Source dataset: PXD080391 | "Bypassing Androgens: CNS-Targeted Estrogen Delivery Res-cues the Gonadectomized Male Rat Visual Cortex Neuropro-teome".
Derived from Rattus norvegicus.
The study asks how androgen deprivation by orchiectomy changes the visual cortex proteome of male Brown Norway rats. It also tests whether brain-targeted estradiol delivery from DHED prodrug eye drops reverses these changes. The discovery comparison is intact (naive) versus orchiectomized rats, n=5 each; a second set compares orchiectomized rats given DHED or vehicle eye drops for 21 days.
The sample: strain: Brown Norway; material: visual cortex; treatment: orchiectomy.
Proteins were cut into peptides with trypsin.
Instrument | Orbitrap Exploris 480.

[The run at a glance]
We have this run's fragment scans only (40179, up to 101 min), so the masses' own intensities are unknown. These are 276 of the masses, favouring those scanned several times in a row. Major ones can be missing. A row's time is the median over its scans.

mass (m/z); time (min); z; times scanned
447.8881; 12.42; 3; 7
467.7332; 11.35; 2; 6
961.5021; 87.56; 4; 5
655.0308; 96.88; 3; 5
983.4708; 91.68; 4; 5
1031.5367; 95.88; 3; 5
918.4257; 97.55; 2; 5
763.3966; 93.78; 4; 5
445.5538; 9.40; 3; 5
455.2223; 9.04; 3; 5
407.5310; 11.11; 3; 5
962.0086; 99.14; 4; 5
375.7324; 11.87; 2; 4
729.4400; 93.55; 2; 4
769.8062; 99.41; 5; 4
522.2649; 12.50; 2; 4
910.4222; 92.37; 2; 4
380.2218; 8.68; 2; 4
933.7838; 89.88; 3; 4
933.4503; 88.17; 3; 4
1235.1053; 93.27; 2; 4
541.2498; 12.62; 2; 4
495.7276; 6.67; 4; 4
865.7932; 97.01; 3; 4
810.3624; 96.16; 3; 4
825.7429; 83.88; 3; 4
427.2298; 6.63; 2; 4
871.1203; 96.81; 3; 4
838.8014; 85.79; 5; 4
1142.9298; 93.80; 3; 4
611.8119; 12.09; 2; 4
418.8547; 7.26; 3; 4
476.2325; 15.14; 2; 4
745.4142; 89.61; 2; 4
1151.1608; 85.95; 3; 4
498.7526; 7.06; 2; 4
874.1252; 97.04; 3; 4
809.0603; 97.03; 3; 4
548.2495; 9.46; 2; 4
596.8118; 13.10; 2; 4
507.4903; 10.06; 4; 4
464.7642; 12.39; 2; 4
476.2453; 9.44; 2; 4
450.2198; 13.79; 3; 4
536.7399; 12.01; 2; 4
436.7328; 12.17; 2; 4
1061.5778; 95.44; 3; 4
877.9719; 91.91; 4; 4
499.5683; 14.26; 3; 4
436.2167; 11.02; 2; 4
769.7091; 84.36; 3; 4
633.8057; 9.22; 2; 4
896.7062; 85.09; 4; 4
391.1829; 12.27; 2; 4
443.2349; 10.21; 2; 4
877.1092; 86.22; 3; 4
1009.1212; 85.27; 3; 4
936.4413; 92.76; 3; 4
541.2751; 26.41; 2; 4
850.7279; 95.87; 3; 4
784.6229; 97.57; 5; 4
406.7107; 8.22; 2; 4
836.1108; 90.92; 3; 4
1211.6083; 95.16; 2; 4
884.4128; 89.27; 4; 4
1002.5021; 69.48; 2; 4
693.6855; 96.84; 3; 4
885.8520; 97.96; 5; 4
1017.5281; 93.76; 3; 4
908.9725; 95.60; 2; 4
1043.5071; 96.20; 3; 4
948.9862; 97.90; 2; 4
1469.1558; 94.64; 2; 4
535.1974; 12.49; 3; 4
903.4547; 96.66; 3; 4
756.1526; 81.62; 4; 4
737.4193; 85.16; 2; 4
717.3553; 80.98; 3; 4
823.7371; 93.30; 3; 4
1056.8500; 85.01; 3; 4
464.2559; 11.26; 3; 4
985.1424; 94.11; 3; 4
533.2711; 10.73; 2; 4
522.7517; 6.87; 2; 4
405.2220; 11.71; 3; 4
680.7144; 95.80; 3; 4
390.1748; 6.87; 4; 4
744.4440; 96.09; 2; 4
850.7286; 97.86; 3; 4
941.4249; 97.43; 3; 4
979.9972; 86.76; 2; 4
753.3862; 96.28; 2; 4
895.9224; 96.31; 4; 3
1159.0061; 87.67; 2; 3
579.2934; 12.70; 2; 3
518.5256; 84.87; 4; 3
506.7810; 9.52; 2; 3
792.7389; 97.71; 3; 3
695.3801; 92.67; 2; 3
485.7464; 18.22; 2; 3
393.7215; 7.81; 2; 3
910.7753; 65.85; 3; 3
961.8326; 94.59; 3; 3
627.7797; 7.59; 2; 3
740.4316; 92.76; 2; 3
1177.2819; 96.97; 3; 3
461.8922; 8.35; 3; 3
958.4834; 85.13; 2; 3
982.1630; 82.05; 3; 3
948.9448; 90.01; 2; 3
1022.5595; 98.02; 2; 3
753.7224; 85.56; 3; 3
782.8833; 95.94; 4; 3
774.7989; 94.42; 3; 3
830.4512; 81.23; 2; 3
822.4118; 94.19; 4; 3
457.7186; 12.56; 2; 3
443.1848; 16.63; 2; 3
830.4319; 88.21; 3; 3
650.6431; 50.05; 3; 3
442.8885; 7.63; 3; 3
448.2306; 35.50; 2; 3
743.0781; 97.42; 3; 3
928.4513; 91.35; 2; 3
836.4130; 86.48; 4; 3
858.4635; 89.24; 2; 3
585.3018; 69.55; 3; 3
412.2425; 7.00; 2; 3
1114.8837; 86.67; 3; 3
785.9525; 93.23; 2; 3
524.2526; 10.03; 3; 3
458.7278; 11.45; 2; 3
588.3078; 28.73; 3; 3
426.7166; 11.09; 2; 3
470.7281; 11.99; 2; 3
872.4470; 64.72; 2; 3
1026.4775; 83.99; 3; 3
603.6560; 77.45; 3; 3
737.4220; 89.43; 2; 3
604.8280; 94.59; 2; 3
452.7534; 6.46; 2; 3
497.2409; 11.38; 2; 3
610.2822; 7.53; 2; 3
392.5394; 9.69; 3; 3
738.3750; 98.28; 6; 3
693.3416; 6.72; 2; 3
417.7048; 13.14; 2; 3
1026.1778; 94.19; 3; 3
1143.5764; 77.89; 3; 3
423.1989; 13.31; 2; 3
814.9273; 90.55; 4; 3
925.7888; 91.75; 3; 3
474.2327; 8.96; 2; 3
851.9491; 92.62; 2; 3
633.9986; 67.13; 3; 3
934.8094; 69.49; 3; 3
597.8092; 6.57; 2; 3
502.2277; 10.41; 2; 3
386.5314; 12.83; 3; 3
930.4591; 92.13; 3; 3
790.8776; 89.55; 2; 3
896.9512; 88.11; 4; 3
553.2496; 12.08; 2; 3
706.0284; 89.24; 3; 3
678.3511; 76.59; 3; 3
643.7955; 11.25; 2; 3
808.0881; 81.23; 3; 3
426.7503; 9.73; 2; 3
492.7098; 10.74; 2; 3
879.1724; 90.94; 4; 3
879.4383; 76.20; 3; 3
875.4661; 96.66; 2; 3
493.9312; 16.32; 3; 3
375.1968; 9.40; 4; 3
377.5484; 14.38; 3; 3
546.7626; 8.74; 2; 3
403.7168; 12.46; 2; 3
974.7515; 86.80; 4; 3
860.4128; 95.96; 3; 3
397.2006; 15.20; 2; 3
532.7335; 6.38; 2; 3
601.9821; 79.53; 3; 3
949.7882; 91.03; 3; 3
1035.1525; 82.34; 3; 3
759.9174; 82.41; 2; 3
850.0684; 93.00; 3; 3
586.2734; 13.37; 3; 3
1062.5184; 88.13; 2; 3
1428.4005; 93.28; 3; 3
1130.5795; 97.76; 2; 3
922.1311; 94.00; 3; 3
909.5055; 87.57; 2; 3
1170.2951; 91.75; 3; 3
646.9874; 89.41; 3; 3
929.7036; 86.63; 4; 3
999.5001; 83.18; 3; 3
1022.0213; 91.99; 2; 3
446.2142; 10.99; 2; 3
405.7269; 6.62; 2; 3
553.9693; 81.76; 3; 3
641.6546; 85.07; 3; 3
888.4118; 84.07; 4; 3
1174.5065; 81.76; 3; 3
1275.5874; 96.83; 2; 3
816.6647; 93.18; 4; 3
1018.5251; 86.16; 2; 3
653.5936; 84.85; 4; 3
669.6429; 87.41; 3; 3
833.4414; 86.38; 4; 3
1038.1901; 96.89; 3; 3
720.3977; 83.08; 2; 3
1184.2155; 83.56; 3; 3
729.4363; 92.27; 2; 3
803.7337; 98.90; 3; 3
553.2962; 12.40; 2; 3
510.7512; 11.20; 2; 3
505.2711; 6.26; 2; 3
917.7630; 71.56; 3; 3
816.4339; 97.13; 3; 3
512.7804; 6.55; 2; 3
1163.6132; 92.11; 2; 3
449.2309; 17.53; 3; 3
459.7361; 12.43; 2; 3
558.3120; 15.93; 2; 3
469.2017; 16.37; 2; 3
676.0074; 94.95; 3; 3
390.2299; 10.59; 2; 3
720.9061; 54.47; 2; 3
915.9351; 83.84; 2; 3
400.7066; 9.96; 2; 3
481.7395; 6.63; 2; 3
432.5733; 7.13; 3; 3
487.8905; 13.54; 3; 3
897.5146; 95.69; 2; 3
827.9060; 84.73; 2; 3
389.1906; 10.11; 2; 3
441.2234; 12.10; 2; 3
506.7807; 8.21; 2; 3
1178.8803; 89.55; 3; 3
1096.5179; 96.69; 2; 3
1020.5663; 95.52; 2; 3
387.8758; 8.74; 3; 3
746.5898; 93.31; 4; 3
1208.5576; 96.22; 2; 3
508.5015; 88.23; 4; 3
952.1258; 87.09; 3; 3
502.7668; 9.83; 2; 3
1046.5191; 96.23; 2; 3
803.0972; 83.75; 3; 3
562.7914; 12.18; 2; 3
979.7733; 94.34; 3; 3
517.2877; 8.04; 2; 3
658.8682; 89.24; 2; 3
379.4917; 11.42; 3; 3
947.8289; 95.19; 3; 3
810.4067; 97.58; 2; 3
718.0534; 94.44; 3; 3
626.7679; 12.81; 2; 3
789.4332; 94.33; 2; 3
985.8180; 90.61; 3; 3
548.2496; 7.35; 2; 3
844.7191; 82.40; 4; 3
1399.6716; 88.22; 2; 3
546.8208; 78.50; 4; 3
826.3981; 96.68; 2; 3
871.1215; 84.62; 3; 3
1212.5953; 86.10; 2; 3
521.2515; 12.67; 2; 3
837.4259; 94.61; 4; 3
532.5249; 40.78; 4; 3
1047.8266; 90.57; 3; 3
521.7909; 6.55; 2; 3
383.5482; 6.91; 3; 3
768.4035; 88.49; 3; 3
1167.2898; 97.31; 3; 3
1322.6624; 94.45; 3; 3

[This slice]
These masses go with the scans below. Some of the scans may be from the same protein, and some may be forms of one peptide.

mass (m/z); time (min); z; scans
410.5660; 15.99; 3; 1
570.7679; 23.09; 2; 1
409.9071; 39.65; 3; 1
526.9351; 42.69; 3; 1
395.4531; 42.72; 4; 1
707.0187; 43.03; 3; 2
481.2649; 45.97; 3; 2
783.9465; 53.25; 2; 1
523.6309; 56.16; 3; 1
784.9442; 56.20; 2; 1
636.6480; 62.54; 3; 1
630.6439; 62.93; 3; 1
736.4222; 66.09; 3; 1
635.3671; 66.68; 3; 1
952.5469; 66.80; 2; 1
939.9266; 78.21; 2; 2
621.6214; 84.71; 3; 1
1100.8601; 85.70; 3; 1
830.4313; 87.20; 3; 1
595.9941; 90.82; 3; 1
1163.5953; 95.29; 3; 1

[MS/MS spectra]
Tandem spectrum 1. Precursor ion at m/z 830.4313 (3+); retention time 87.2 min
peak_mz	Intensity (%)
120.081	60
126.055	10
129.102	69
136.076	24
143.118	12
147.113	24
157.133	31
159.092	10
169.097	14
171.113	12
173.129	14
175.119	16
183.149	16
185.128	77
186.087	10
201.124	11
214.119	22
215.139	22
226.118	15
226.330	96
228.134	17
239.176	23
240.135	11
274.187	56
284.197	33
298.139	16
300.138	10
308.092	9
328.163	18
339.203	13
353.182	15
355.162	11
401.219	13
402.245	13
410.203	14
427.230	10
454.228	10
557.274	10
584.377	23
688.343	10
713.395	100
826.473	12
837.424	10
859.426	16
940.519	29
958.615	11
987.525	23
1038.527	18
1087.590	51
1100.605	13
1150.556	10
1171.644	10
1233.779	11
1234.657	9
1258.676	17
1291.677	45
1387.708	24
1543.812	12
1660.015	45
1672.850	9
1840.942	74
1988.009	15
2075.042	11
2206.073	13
Suggested sequence: IAVMSFPAEGVESAIKNNIEDVR - confident
Ions assigned:
185.128  b2
1840.942  y17
120.081  imm F
274.187  y2
284.197  b3
157.133  a2
1387.708  y12
987.525  y8
1258.676  y11
298.139  int. PAE
859.426  y7
175.119  y1
1988.009  y18
1100.605  y9
2206.073  y20
1543.812  y14
355.162  int. PAEG
2075.042  y19
1171.644  y10
454.228  int. PAEGV
1672.850  y15

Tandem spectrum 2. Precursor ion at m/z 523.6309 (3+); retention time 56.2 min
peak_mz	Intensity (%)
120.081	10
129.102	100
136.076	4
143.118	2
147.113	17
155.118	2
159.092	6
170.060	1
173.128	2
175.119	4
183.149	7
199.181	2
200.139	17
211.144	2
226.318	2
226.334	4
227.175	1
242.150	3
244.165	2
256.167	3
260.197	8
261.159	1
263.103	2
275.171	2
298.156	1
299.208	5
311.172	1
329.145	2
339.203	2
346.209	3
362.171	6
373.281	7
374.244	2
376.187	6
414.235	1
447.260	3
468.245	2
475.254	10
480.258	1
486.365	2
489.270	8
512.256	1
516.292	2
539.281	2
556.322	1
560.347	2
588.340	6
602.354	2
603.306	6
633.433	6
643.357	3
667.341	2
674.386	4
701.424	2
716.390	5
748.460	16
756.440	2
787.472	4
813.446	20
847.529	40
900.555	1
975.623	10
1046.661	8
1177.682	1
Suggested sequence: WKQLSLPLQEAQK - confident
Ions assigned:
129.102  y1-H2O
813.446  y7
147.113  y1
475.254  y4
603.306  y5
159.092  imm W
716.390  y6
643.357  b5
346.209  y3
756.440  b6
275.171  y2
298.156  b2-NH3
556.322  b4
Looks chimeric with: AKVDFILLK (2+), giving b2 200.139, y2 260.197, b3 299.208, y3 373.281, b4 414.235, y4 486.365, y5 633.433, b6 674.386, y6 748.460, b7 787.472, y7 847.529, b8 900.555, y8 975.623

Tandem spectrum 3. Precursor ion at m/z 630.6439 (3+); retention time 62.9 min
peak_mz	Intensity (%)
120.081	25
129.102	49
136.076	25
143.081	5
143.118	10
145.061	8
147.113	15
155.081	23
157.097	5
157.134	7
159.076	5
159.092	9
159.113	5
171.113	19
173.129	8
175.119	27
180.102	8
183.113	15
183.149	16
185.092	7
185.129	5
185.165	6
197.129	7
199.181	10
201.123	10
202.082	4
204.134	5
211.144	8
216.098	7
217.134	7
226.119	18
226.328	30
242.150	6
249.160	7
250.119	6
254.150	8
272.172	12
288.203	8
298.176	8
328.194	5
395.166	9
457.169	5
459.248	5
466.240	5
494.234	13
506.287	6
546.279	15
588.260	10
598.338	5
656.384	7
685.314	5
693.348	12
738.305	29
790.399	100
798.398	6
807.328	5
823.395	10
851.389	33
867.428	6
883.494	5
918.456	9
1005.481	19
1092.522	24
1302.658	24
Suggested sequence: LGSGSADPLSSQPFSFHR - confident
Ions assigned:
790.399  y6
175.119  y1
120.081  imm F
1302.658  y11
1092.522  y9
1005.481  y8
171.113  b2
226.119  int. QP
183.149  int. PL-CO
546.279  y4
183.113  int. LS-H2O
693.348  y5
143.118  a2
588.260  b7
201.123  int. LS
918.456  y7
173.129  int. LS-CO
211.144  int. PL
145.061  int. GS
298.176  int. PLS
216.098  int. SQ
867.428  b10-H2O
798.398  b9
459.248  y3
159.076  int. SA
685.314  b8
202.082  int. GSG

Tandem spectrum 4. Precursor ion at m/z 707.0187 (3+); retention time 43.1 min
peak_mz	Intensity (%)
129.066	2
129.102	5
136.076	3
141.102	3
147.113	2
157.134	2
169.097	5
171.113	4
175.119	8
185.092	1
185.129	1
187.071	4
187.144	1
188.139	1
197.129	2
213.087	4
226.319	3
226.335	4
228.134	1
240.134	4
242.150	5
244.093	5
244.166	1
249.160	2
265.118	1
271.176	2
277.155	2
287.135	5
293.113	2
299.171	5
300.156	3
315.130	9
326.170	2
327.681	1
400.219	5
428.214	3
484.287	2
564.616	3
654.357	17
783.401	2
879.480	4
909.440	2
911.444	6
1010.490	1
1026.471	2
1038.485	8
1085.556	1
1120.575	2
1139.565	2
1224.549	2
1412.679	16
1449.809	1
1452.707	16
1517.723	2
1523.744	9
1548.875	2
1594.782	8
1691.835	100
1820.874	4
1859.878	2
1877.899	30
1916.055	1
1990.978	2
Suggested sequence: GAIGEPAAPSAREEEPPVGER - confident
Ions assigned:
1691.835  y16
1877.899  y18
654.357  y6
1452.707  y13
1523.744  y14
175.119  y1
1594.782  y15
287.135  y2-NH3
169.097  int. PA
299.171  b4
400.219  a5
242.150  b3
240.134  int. PAA
187.071  int. GE
1820.874  y17
171.113  int. IG
428.214  b5
300.156  int. IGE
141.102  int. PA-CO
783.401  y7
129.066  b2
197.129  int. PV
1859.878  y18-H2O
157.134  int. AI-CO
271.176  a4
1990.978  y19
185.092  int. PS
327.681  y6++
185.129  int. AI

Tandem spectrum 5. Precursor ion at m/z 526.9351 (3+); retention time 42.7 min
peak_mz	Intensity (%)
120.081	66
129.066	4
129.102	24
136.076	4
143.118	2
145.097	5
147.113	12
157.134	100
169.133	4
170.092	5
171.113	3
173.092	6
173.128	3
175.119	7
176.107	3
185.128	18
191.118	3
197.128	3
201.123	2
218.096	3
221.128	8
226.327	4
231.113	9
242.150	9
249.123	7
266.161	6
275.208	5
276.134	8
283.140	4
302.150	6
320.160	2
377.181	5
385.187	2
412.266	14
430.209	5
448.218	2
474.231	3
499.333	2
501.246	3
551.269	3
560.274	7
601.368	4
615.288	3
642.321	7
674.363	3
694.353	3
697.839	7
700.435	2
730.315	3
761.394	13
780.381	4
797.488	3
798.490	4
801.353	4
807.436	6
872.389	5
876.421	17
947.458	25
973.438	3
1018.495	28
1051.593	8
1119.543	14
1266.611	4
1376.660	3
Suggested sequence: AIGAFTAADSFDHKK - confident
Ions assigned:
157.134  a2
120.081  imm F
1018.495  y9
947.458  y8
129.102  y1-H2O
185.128  b2
876.421  y7
1119.543  y10
412.266  y3
761.394  y6
147.113  y1
231.113  int. FT-H2O
242.150  b3
276.134  int. GAF
221.128  int. FT-CO
560.274  y10++
697.839  y13++
249.123  int. FT
302.150  int. AFT-H2O
173.092  int. TA
266.161  int. HK
377.181  int. GAFT
145.097  int. TA-CO
275.208  y2
1266.611  y11
129.066  int. GA
551.269  y10-H2O++
1376.660  y13-H2O
171.113  int. IG
674.363  y5
474.231  y8++
143.118  int. IG-CO
320.160  int. AFT

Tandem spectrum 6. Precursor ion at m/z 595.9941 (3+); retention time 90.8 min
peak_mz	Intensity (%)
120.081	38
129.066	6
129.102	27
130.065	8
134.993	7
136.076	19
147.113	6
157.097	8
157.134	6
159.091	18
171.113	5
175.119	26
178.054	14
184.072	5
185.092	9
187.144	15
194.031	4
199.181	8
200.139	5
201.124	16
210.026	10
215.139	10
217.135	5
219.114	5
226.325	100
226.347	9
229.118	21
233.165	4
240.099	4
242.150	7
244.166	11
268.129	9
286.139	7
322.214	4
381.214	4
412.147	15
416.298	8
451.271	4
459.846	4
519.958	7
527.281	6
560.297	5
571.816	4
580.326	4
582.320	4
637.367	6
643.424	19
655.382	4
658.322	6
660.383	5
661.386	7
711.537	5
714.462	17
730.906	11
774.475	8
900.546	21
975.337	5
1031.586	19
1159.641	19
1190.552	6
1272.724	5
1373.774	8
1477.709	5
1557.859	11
Suggested sequence: IDPSTLQMWANILKR - confident
Ions assigned:
175.119  y1
229.118  b2
900.546  y7
1031.586  y8
1159.641  y9
643.424  y5
159.091  imm W
714.462  y6
201.124  a2
730.906  y12++
1557.859  y13
268.129  int. PST-H2O
1373.774  y11
416.298  y3
519.958  y13+++
286.139  int. PST
658.322  int. PSTLQM
527.281  int. PSTLQ
1272.724  y10
200.139  y3-NH3++
322.214  y5++
580.326  y9++
571.816  y9-NH3++

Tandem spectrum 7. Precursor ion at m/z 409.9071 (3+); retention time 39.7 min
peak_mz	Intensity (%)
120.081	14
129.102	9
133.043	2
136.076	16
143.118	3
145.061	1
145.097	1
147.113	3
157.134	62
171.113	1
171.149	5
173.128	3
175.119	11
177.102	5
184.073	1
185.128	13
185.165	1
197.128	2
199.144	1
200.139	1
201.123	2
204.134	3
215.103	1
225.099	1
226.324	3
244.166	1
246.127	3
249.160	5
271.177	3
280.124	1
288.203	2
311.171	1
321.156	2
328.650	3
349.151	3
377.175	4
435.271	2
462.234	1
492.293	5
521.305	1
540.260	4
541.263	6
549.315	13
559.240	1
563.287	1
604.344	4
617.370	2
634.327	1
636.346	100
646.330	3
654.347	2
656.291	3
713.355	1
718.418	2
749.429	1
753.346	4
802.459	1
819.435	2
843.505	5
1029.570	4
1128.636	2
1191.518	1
Suggested sequence: VVADIREQLGK - fairly confident
Ions assigned:
129.102  y1-H2O
843.505  y7
171.149  a2
1029.570  y9
147.113  y1
204.134  y2
1128.636  y10
199.144  b2

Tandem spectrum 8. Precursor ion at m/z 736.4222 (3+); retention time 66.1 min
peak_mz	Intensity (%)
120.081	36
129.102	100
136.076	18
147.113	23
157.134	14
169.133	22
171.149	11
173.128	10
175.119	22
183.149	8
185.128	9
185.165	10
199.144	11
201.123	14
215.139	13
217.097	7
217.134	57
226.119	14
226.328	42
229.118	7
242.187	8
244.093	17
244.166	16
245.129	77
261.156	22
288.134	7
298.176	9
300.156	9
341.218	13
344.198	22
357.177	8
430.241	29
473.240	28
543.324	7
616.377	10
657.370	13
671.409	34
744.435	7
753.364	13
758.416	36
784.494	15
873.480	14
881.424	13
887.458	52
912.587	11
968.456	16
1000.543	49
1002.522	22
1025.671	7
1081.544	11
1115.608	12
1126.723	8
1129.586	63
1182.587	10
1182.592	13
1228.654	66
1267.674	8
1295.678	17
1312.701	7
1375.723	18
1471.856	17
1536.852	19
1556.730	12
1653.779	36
Suggested sequence: FRYGGTAQSLTLKLPVTINK - confident
Ions assigned:
129.102  y1-H2O
120.081  imm F
671.409  y6
147.113  y1
261.156  y2
1536.852  b14
136.076  imm Y
1295.678  b12
968.456  b9
784.494  y7
881.424  b8
1182.592  b11
753.364  b7
912.587  y8
1081.544  b10
298.176  int. PVT
1126.723  y10
1267.674  a12
1025.671  y9
Looks chimeric with: PFVELETNLPASR (2+), giving y1 175.119, b2 245.129, b3 344.198, y4 430.241, b4 473.240, y5 543.324, y6 657.370, y7 758.416, y8 887.458, y9 1000.543, y10 1129.586, y11 1228.654, y12 1375.723

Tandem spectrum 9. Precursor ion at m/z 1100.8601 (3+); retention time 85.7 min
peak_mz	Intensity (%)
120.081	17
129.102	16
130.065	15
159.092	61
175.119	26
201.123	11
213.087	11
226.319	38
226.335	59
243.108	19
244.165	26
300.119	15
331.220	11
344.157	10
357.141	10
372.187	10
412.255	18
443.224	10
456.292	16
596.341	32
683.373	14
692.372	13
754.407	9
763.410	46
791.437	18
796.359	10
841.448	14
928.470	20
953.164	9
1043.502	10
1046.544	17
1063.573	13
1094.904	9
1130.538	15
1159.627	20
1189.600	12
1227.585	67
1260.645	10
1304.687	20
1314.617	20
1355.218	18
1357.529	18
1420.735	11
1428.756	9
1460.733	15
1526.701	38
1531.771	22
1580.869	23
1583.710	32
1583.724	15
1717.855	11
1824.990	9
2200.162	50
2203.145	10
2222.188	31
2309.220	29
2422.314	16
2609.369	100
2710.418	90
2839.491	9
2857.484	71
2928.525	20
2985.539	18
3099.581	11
Suggested sequence: LLEQAHAPWLWDAWGPDSPSDSSASPSPAPK - confident
Ions assigned:
1227.585  y13
159.092  imm W
763.410  b7
1526.701  y16
596.341  y6
244.165  y2
1531.771  b13
1159.627  b10
928.470  y10
1314.617  y14
412.255  y4
1046.544  b9
129.102  y1-H2O
300.119  int. PDS
1130.538  y12
1460.733  b12
1583.724  y17
683.373  y7
841.448  y9
692.372  b6
1717.855  b14
357.141  int. GPDS
1043.502  y11
754.407  y8
Looks chimeric with: VTNGAFTGEISPGMIKDLGATWVVLGHSERR (3+), giving y1 175.119, b2 201.123, y2 331.220, b4 372.187, b5 443.224, y14 1580.869, y20 2222.188, y21 2309.220, y22 2422.314

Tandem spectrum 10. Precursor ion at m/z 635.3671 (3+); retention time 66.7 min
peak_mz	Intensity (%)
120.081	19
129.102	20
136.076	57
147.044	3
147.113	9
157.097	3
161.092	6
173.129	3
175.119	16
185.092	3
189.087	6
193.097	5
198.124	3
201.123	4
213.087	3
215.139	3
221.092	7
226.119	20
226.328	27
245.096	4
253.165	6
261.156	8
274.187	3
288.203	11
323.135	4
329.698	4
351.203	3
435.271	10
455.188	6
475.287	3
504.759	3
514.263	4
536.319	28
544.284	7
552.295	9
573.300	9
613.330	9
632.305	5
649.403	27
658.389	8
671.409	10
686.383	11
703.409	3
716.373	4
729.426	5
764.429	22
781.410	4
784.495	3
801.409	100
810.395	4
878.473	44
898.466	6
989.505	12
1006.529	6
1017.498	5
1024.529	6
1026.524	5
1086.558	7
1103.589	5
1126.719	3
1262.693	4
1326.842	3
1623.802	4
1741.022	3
Relative to scan 8, this peptide measures about 303.17 Da lighter. The peaks in common include that scan's y1, y2, y6, y7 and y10.
Suggested sequence: YGGTAQSLTLKLPVTINK - confident
Ions assigned:
136.076  imm Y
129.102  y1-H2O
671.409  y6
552.295  b11-NH3++
147.113  y1
261.156  y2
221.092  b2
193.097  a2
784.495  y7
475.287  y4
1126.719  y10
1326.842  y12
1741.022  y17

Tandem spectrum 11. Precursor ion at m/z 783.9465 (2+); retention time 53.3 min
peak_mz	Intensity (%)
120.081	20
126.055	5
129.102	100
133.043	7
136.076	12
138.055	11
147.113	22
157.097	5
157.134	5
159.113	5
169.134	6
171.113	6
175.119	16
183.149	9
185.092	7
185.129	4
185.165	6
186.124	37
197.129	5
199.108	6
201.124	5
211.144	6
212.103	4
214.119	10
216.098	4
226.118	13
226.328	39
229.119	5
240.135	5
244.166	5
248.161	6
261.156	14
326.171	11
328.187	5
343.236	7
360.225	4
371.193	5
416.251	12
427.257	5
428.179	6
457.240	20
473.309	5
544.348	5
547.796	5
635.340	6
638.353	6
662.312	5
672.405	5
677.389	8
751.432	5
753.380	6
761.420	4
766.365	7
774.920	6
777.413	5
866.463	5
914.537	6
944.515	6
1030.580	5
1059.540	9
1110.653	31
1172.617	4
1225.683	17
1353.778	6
Suggested sequence: NVKDPVEIQALVNK - confident
Ions assigned:
129.102  y1-H2O
186.124  a2
1110.653  y10
147.113  y1
457.240  b4
1225.683  y11
261.156  y2
326.171  int. PVE
214.119  b2
677.389  y12++
914.537  y8
638.353  int. PVEIQA
1353.778  y12
473.309  y4
544.348  y5
371.193  int. EIQ
672.405  y6
547.796  b10++
360.225  y3

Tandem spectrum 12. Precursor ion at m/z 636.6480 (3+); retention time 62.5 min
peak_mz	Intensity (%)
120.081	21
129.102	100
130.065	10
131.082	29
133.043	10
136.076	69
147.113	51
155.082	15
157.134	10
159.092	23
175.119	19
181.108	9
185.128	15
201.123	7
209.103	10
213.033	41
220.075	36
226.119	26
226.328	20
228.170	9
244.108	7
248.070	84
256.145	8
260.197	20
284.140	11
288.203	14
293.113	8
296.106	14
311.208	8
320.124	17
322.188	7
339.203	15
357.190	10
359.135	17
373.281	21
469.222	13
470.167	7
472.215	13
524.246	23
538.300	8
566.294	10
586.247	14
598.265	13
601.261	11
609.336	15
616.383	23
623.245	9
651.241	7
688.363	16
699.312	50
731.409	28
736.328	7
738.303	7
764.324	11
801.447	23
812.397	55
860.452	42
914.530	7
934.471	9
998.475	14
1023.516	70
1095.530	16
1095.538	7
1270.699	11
Suggested sequence: VKPSSAENPWLTEYMR - confident
Ions assigned:
136.076  imm Y
812.397  y6
699.312  y5
159.092  imm W
175.119  y1
1095.530  y8
586.247  int. PSSAEN
998.475  y7
469.222  y3
598.265  y4
228.170  b2
Looks chimeric with: SC[+57.0215]YEDGWLIK (2+), giving y1 147.113, b2 248.070, y2 260.197, y3 373.281, y5 616.383, y6 731.409, y7 860.452, y8 1023.516

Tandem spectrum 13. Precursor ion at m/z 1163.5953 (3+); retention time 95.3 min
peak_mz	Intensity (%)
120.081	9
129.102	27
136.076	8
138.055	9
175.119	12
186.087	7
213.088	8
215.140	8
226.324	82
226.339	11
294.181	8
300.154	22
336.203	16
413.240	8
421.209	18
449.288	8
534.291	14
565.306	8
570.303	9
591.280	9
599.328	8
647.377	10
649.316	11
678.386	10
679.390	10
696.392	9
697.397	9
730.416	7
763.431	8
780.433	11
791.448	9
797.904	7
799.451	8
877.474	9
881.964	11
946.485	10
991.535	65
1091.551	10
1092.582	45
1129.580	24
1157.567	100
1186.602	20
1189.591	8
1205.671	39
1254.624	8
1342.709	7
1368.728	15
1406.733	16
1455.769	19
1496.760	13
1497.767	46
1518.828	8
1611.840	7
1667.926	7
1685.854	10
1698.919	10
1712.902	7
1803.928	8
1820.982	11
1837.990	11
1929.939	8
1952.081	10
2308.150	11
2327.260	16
Suggested sequence: INSQRPFNAEPPPELLTESYITPNPIFFTR - fairly confident
Ions assigned:
1157.567  b10
991.535  y8
1092.582  y9
1205.671  y10
1129.580  a10
1455.769  y12
421.209  int. EPPP
1368.728  y11
534.291  int. PPPEL
175.119  y1
780.433  y6
1685.854  y14
647.377  int. PPPELL
120.081  imm F
570.303  y4
1803.928  b16
1254.624  b11
599.328  b5
136.076  imm Y

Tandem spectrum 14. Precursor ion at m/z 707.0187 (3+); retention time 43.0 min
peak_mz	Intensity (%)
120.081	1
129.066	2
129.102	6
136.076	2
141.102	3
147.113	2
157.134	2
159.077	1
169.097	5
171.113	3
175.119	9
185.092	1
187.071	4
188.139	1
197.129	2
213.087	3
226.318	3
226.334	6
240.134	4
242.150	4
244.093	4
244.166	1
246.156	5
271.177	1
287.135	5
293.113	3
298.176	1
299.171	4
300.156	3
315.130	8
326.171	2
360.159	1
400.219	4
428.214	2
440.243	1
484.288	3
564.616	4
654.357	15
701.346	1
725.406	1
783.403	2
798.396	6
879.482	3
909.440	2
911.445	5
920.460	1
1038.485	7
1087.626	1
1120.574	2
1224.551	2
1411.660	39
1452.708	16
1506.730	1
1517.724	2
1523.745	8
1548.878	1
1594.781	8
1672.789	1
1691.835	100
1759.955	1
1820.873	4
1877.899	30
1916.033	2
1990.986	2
Same precursor as scan 4 and at about the same time. Recurring here: that scan's y7, y13, y14, y15, y16, y17, y18 and y19.
Suggested sequence: GAIGEPAAPSAREEEPPVGER - confident
Ions assigned:
1691.835  y16
1877.899  y18
1452.708  y13
654.357  y6
175.119  y1
1523.745  y14
1594.781  y15
169.097  int. PA
287.135  y2-NH3
400.219  a5
240.134  int. PAA
299.171  b4
1820.873  y17
242.150  b3
187.071  int. GE
171.113  int. IG
300.156  int. IGE
141.102  int. PA-CO
428.214  b5
783.403  y7
1990.986  y19
197.129  int. PV
129.066  b2
271.177  a4
1506.730  y14-NH3
185.092  int. PS
701.346  precursor-NH3+++
159.077  int. SA

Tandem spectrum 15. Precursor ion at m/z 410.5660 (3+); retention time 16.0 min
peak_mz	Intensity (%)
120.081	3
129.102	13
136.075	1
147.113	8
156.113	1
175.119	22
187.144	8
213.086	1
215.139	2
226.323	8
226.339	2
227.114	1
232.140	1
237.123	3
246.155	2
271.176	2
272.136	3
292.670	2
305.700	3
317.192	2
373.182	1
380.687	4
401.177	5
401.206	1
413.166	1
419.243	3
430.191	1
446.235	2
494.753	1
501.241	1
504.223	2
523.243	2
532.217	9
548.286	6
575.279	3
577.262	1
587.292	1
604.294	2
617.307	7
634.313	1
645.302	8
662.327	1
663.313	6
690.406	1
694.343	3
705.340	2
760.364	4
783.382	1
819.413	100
Suggested sequence: KIKEGVEEAAR - fairly confident
Ions assigned:
175.119  y1
575.279  y5
446.235  y4
317.192  y3
246.155  y2
494.753  y9++

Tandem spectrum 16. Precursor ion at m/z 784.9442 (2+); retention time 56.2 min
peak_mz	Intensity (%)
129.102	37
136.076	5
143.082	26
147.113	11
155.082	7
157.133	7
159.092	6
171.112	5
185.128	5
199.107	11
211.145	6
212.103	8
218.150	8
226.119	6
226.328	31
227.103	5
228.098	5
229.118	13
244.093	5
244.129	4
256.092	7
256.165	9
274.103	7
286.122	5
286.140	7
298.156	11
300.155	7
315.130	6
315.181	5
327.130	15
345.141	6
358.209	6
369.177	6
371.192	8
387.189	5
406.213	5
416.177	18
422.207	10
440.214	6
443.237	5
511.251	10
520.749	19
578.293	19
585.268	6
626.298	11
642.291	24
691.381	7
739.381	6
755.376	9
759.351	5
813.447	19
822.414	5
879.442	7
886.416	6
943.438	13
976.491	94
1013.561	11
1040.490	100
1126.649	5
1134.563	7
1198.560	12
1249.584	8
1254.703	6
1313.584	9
Suggested sequence: WKQLSLPLQEAQK - fairly confident
Ions assigned:
129.102  y1-H2O
813.447  y7
147.113  y1
298.156  b2-NH3
1013.561  y9
159.092  imm W
1254.703  y11
443.237  b3
315.181  b2
1126.649  y10

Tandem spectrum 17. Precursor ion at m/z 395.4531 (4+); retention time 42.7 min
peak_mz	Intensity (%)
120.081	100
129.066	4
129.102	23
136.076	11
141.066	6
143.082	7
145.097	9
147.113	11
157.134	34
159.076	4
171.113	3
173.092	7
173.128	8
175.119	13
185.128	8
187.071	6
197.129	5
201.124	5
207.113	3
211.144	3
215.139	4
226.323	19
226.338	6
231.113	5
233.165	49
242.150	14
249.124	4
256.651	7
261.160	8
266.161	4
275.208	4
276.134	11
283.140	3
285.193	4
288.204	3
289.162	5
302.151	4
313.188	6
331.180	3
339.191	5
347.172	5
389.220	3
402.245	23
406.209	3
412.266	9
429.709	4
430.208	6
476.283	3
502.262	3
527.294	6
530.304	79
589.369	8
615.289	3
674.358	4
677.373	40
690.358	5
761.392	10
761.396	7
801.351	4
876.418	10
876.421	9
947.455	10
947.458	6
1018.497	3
Same neutral mass as scan 5, at another charge and at about the same time. The peaks in common include that scan's y1, y2, y3, y5, y6, y7, y8 and y9.
Suggested sequence: AIGAFTAADSFDHKK - confident
Ions assigned:
120.081  imm F
157.134  a2
129.102  y1-H2O
242.150  b3
276.134  int. GAF
147.113  y1
876.421  y7
412.266  y3
185.128  b2
761.396  y6
313.188  b4
527.294  y4
947.458  y8
674.358  y5
275.208  y2
285.193  a4
429.709  y7-H2O++
1018.497  y9
389.220  int. IGAF

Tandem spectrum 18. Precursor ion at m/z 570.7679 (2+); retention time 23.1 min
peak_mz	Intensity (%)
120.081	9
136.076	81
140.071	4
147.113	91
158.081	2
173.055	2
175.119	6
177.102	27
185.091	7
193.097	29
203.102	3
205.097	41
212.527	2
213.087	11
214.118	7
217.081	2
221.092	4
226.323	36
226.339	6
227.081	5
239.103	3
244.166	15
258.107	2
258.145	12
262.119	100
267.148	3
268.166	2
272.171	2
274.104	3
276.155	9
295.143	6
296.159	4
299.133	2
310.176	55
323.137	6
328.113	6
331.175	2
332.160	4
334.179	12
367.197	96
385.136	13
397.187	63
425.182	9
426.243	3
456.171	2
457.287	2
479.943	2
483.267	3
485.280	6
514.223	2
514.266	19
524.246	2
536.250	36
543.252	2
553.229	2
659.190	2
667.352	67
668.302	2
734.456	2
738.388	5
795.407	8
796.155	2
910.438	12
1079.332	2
Suggested sequence: ETDGAPSGPGPR - confident
Ions assigned:
667.352  y7
385.136  b4-H2O
334.179  y7++
910.438  y10
213.087  b2-H2O
795.407  y9
328.113  b3-H2O
175.119  y1
738.388  y8
483.267  y5
203.102  a2
426.243  y4
272.171  y2
553.229  b6-H2O
456.171  b5-H2O

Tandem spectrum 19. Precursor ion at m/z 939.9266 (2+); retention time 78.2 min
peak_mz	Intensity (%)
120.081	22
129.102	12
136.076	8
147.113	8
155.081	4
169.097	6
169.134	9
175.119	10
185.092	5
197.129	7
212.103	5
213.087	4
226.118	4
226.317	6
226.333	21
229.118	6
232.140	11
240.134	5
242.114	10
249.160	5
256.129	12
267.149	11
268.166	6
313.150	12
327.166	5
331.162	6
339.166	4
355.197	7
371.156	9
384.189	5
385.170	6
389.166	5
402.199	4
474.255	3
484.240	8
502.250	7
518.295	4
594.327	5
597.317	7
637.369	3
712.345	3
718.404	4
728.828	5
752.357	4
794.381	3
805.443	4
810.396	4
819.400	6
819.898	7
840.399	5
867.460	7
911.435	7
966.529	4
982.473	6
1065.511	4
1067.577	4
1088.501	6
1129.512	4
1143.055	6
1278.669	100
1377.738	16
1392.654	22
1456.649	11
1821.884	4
Suggested sequence: FFQPTEM[+15.9949]AAQDFFQR - confident
Ions assigned:
1392.654  y12-CH4SO
120.081  imm F
1456.649  y12
267.149  a2
175.119  y1
911.435  y7
502.250  b4-H2O
597.317  y4
982.473  y8
840.399  y6
728.828  y12++
1065.511  y9-CH4SO
1129.512  y9
712.345  y5
Looks chimeric with: LDSSVVPNTVTEFTITR (2+), giving b2 229.118, y5 637.369, y7 867.460, y8 966.529, y9 1067.577, y11 1278.669, y12 1377.738

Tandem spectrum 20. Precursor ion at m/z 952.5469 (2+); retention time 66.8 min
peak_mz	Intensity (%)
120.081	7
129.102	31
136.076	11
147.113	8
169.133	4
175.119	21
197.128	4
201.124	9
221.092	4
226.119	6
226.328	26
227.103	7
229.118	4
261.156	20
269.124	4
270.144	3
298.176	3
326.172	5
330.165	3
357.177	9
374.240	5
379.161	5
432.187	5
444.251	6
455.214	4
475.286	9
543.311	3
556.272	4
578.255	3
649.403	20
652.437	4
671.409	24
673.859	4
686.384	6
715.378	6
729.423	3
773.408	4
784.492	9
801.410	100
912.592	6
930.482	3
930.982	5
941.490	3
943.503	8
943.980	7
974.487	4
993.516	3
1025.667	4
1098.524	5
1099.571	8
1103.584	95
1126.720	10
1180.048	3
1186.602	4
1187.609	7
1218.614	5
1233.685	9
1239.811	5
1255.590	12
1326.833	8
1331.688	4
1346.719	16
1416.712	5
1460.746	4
Same neutral mass as scan 10, in a different charge state and at about the same time. The peaks in common include that scan's b2, y1, y2, y4, y6, y7, y10 and y12.
Suggested sequence: YGGTAQSLTLKLPVTINK - confident
Ions assigned:
129.102  y1-H2O
671.409  y6
261.156  y2
136.076  imm Y
1126.720  y10
784.492  y7
475.286  y4
1233.685  b12
147.113  y1
1326.833  y12
912.592  y8
432.187  b5-H2O
374.240  y3
1239.811  y11
379.161  b4
221.092  b2
1025.667  y9
974.487  b10-H2O
578.255  b6
298.176  int. PVT
Looks chimeric with: SVKEVTEVAPEVEIPSSAKEDLLTASK (3+), giving b5 543.311, b7 773.408, b9 943.503, y13 1346.719

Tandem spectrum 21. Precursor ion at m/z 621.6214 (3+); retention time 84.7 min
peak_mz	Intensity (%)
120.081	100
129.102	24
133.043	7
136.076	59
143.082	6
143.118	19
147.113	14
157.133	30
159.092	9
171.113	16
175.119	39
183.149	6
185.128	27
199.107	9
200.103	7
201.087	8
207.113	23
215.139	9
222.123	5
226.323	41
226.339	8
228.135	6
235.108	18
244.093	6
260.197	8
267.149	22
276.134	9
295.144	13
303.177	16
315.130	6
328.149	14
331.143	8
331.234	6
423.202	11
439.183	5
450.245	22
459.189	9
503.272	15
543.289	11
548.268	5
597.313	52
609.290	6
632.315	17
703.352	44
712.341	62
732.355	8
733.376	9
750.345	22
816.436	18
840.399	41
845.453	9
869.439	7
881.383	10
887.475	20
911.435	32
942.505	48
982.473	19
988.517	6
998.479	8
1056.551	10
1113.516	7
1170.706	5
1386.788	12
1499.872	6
Relative to scan 19, the neutral mass is about 16.00 Da lighter. The peaks in common include scan 19's y1, y4, y5, y6, y7 and y8. Moved by the same mass: scan 19's y9 to 1113.516.
Suggested sequence: FFQPTEMAAQDFFQR - confident
Ions assigned:
120.081  imm F
712.341  y5
597.313  y4
840.399  y6
175.119  y1
911.435  y7
750.345  b6
450.245  y3
267.149  a2
982.473  y8
303.177  y2
328.149  int. PTE
295.144  b2
423.202  b3
881.383  b7
276.134  int. FQ
199.107  int. PT
459.189  int. PTEM
1113.516  y9
200.103  int. AQ
143.082  int. AA
315.130  int. AQD
244.093  int. QD
Looks chimeric with: AVC[+57.0215]MLSNTTAIAEAWAR (3+), giving b2 171.113, b3 331.143, y4 503.272, y5 632.315, y6 703.352, y7 816.436, y8 887.475, y9 988.517

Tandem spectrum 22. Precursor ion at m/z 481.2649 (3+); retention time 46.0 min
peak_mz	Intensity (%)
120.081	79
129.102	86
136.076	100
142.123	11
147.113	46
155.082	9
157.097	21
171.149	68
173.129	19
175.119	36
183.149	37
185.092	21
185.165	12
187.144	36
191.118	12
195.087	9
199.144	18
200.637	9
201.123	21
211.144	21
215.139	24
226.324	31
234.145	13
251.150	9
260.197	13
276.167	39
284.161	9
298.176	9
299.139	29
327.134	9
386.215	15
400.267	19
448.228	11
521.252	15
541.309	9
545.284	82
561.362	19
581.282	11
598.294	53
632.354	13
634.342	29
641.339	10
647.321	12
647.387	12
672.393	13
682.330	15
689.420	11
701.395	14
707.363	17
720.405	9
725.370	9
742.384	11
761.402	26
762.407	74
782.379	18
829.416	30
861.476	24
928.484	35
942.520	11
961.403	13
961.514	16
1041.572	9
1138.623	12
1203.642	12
Suggested sequence: FRYGGTAQSLTLK - confident
Ions assigned:
136.076  imm Y
129.102  y1-H2O
120.081  imm F
147.113  y1
561.362  y5
682.330  b6
260.197  y2
672.393  y6-NH3
1138.623  y11
689.420  y6
581.282  b5

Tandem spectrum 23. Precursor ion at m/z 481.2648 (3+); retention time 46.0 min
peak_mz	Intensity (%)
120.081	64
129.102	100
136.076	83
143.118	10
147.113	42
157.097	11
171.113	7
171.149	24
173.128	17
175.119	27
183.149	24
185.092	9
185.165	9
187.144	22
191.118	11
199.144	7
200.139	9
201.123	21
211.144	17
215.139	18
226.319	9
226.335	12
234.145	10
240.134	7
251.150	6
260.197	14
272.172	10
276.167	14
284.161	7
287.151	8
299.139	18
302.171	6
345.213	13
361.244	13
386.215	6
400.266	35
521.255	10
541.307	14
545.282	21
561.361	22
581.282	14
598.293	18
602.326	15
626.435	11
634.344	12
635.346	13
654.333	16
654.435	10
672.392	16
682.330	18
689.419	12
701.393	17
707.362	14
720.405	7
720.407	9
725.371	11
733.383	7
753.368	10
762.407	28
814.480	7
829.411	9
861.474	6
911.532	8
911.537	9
The same precursor as scan 22 and at about the same time. Shared peaks include scan 22's b5, b6, y1, y2, y5 and y6.
Suggested sequence: FRYGGTAQSLTLK - confident
Ions assigned:
129.102  y1-H2O
136.076  imm Y
120.081  imm F
147.113  y1
561.361  y5
682.330  b6
672.392  y6-NH3
654.333  a6
581.282  b5
260.197  y2
345.213  y6++
361.244  y3
689.419  y6
725.371  a7
753.368  b7
287.151  b2-NH3
284.161  int. SLT-H2O
302.171  int. SLT

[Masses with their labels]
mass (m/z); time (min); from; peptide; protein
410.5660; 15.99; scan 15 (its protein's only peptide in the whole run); KIKEGVEEAAR; Timm44 (rests on one peptide)
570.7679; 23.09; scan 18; ETDGAPSGPGPR; Ccsap
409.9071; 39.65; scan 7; VVADIREQLGK; Sntb1
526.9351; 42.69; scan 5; AIGAFTAADSFDHKK; Pvalb
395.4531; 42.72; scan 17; AIGAFTAADSFDHKK; Pvalb
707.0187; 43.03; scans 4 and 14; GAIGEPAAPSAREEEPPVGER; Ccsap
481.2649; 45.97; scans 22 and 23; FRYGGTAQSLTLK; Ap2a1
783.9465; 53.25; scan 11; NVKDPVEIQALVNK; Lyrm4
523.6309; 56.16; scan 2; WKQLSLPLQEAQK; Ap2a1
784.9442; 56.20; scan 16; WKQLSLPLQEAQK; Ap2a1
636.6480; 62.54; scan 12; VKPSSAENPWLTEYMR; Ccsap
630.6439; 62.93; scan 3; LGSGSADPLSSQPFSFHR; Sntb1
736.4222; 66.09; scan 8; FRYGGTAQSLTLKLPVTINK; Ap2a1
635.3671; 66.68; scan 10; YGGTAQSLTLKLPVTINK; Ap2a1
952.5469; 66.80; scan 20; YGGTAQSLTLKLPVTINK; Ap2a1
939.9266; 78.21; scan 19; FFQPTEM[+15.9949]AAQDFFQR; Ap2a1
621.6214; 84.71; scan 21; FFQPTEMAAQDFFQR; Ap2a1
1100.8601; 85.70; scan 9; LLEQAHAPWLWDAWGPDSPSDSSASPSPAPK; Ccsap
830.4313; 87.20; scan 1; IAVMSFPAEGVESAIKNNIEDVR; Gak
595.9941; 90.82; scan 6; IDPSTLQMWANILKR; a variant or close relative of Ogt
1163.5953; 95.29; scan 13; INSQRPFNAEPPPELLTESYITPNPIFFTR; Suox

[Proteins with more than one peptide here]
- Scans 2, 8, 10, 16, 19, 20, 21, 22 and 23: 5 peptides of AP-2 complex subunit alpha (Ap2a1, A6JAU3). These scans cover residues 844-891 of its 977 residues.
- Scans 3 and 7: 2 peptides of Beta-1-syntrophin (Sntb1, A6HRH8). These scans cover residues 223-240 and 305-315 of its 539 residues.
- Scans 4, 9, 12, 14 and 18: 4 peptides of Centriole, cilia and spindle-associated protein (Ccsap, A0ABK0LGN9). These scans cover residues 134-185, 218-229 and 326-341 of its 347 residues.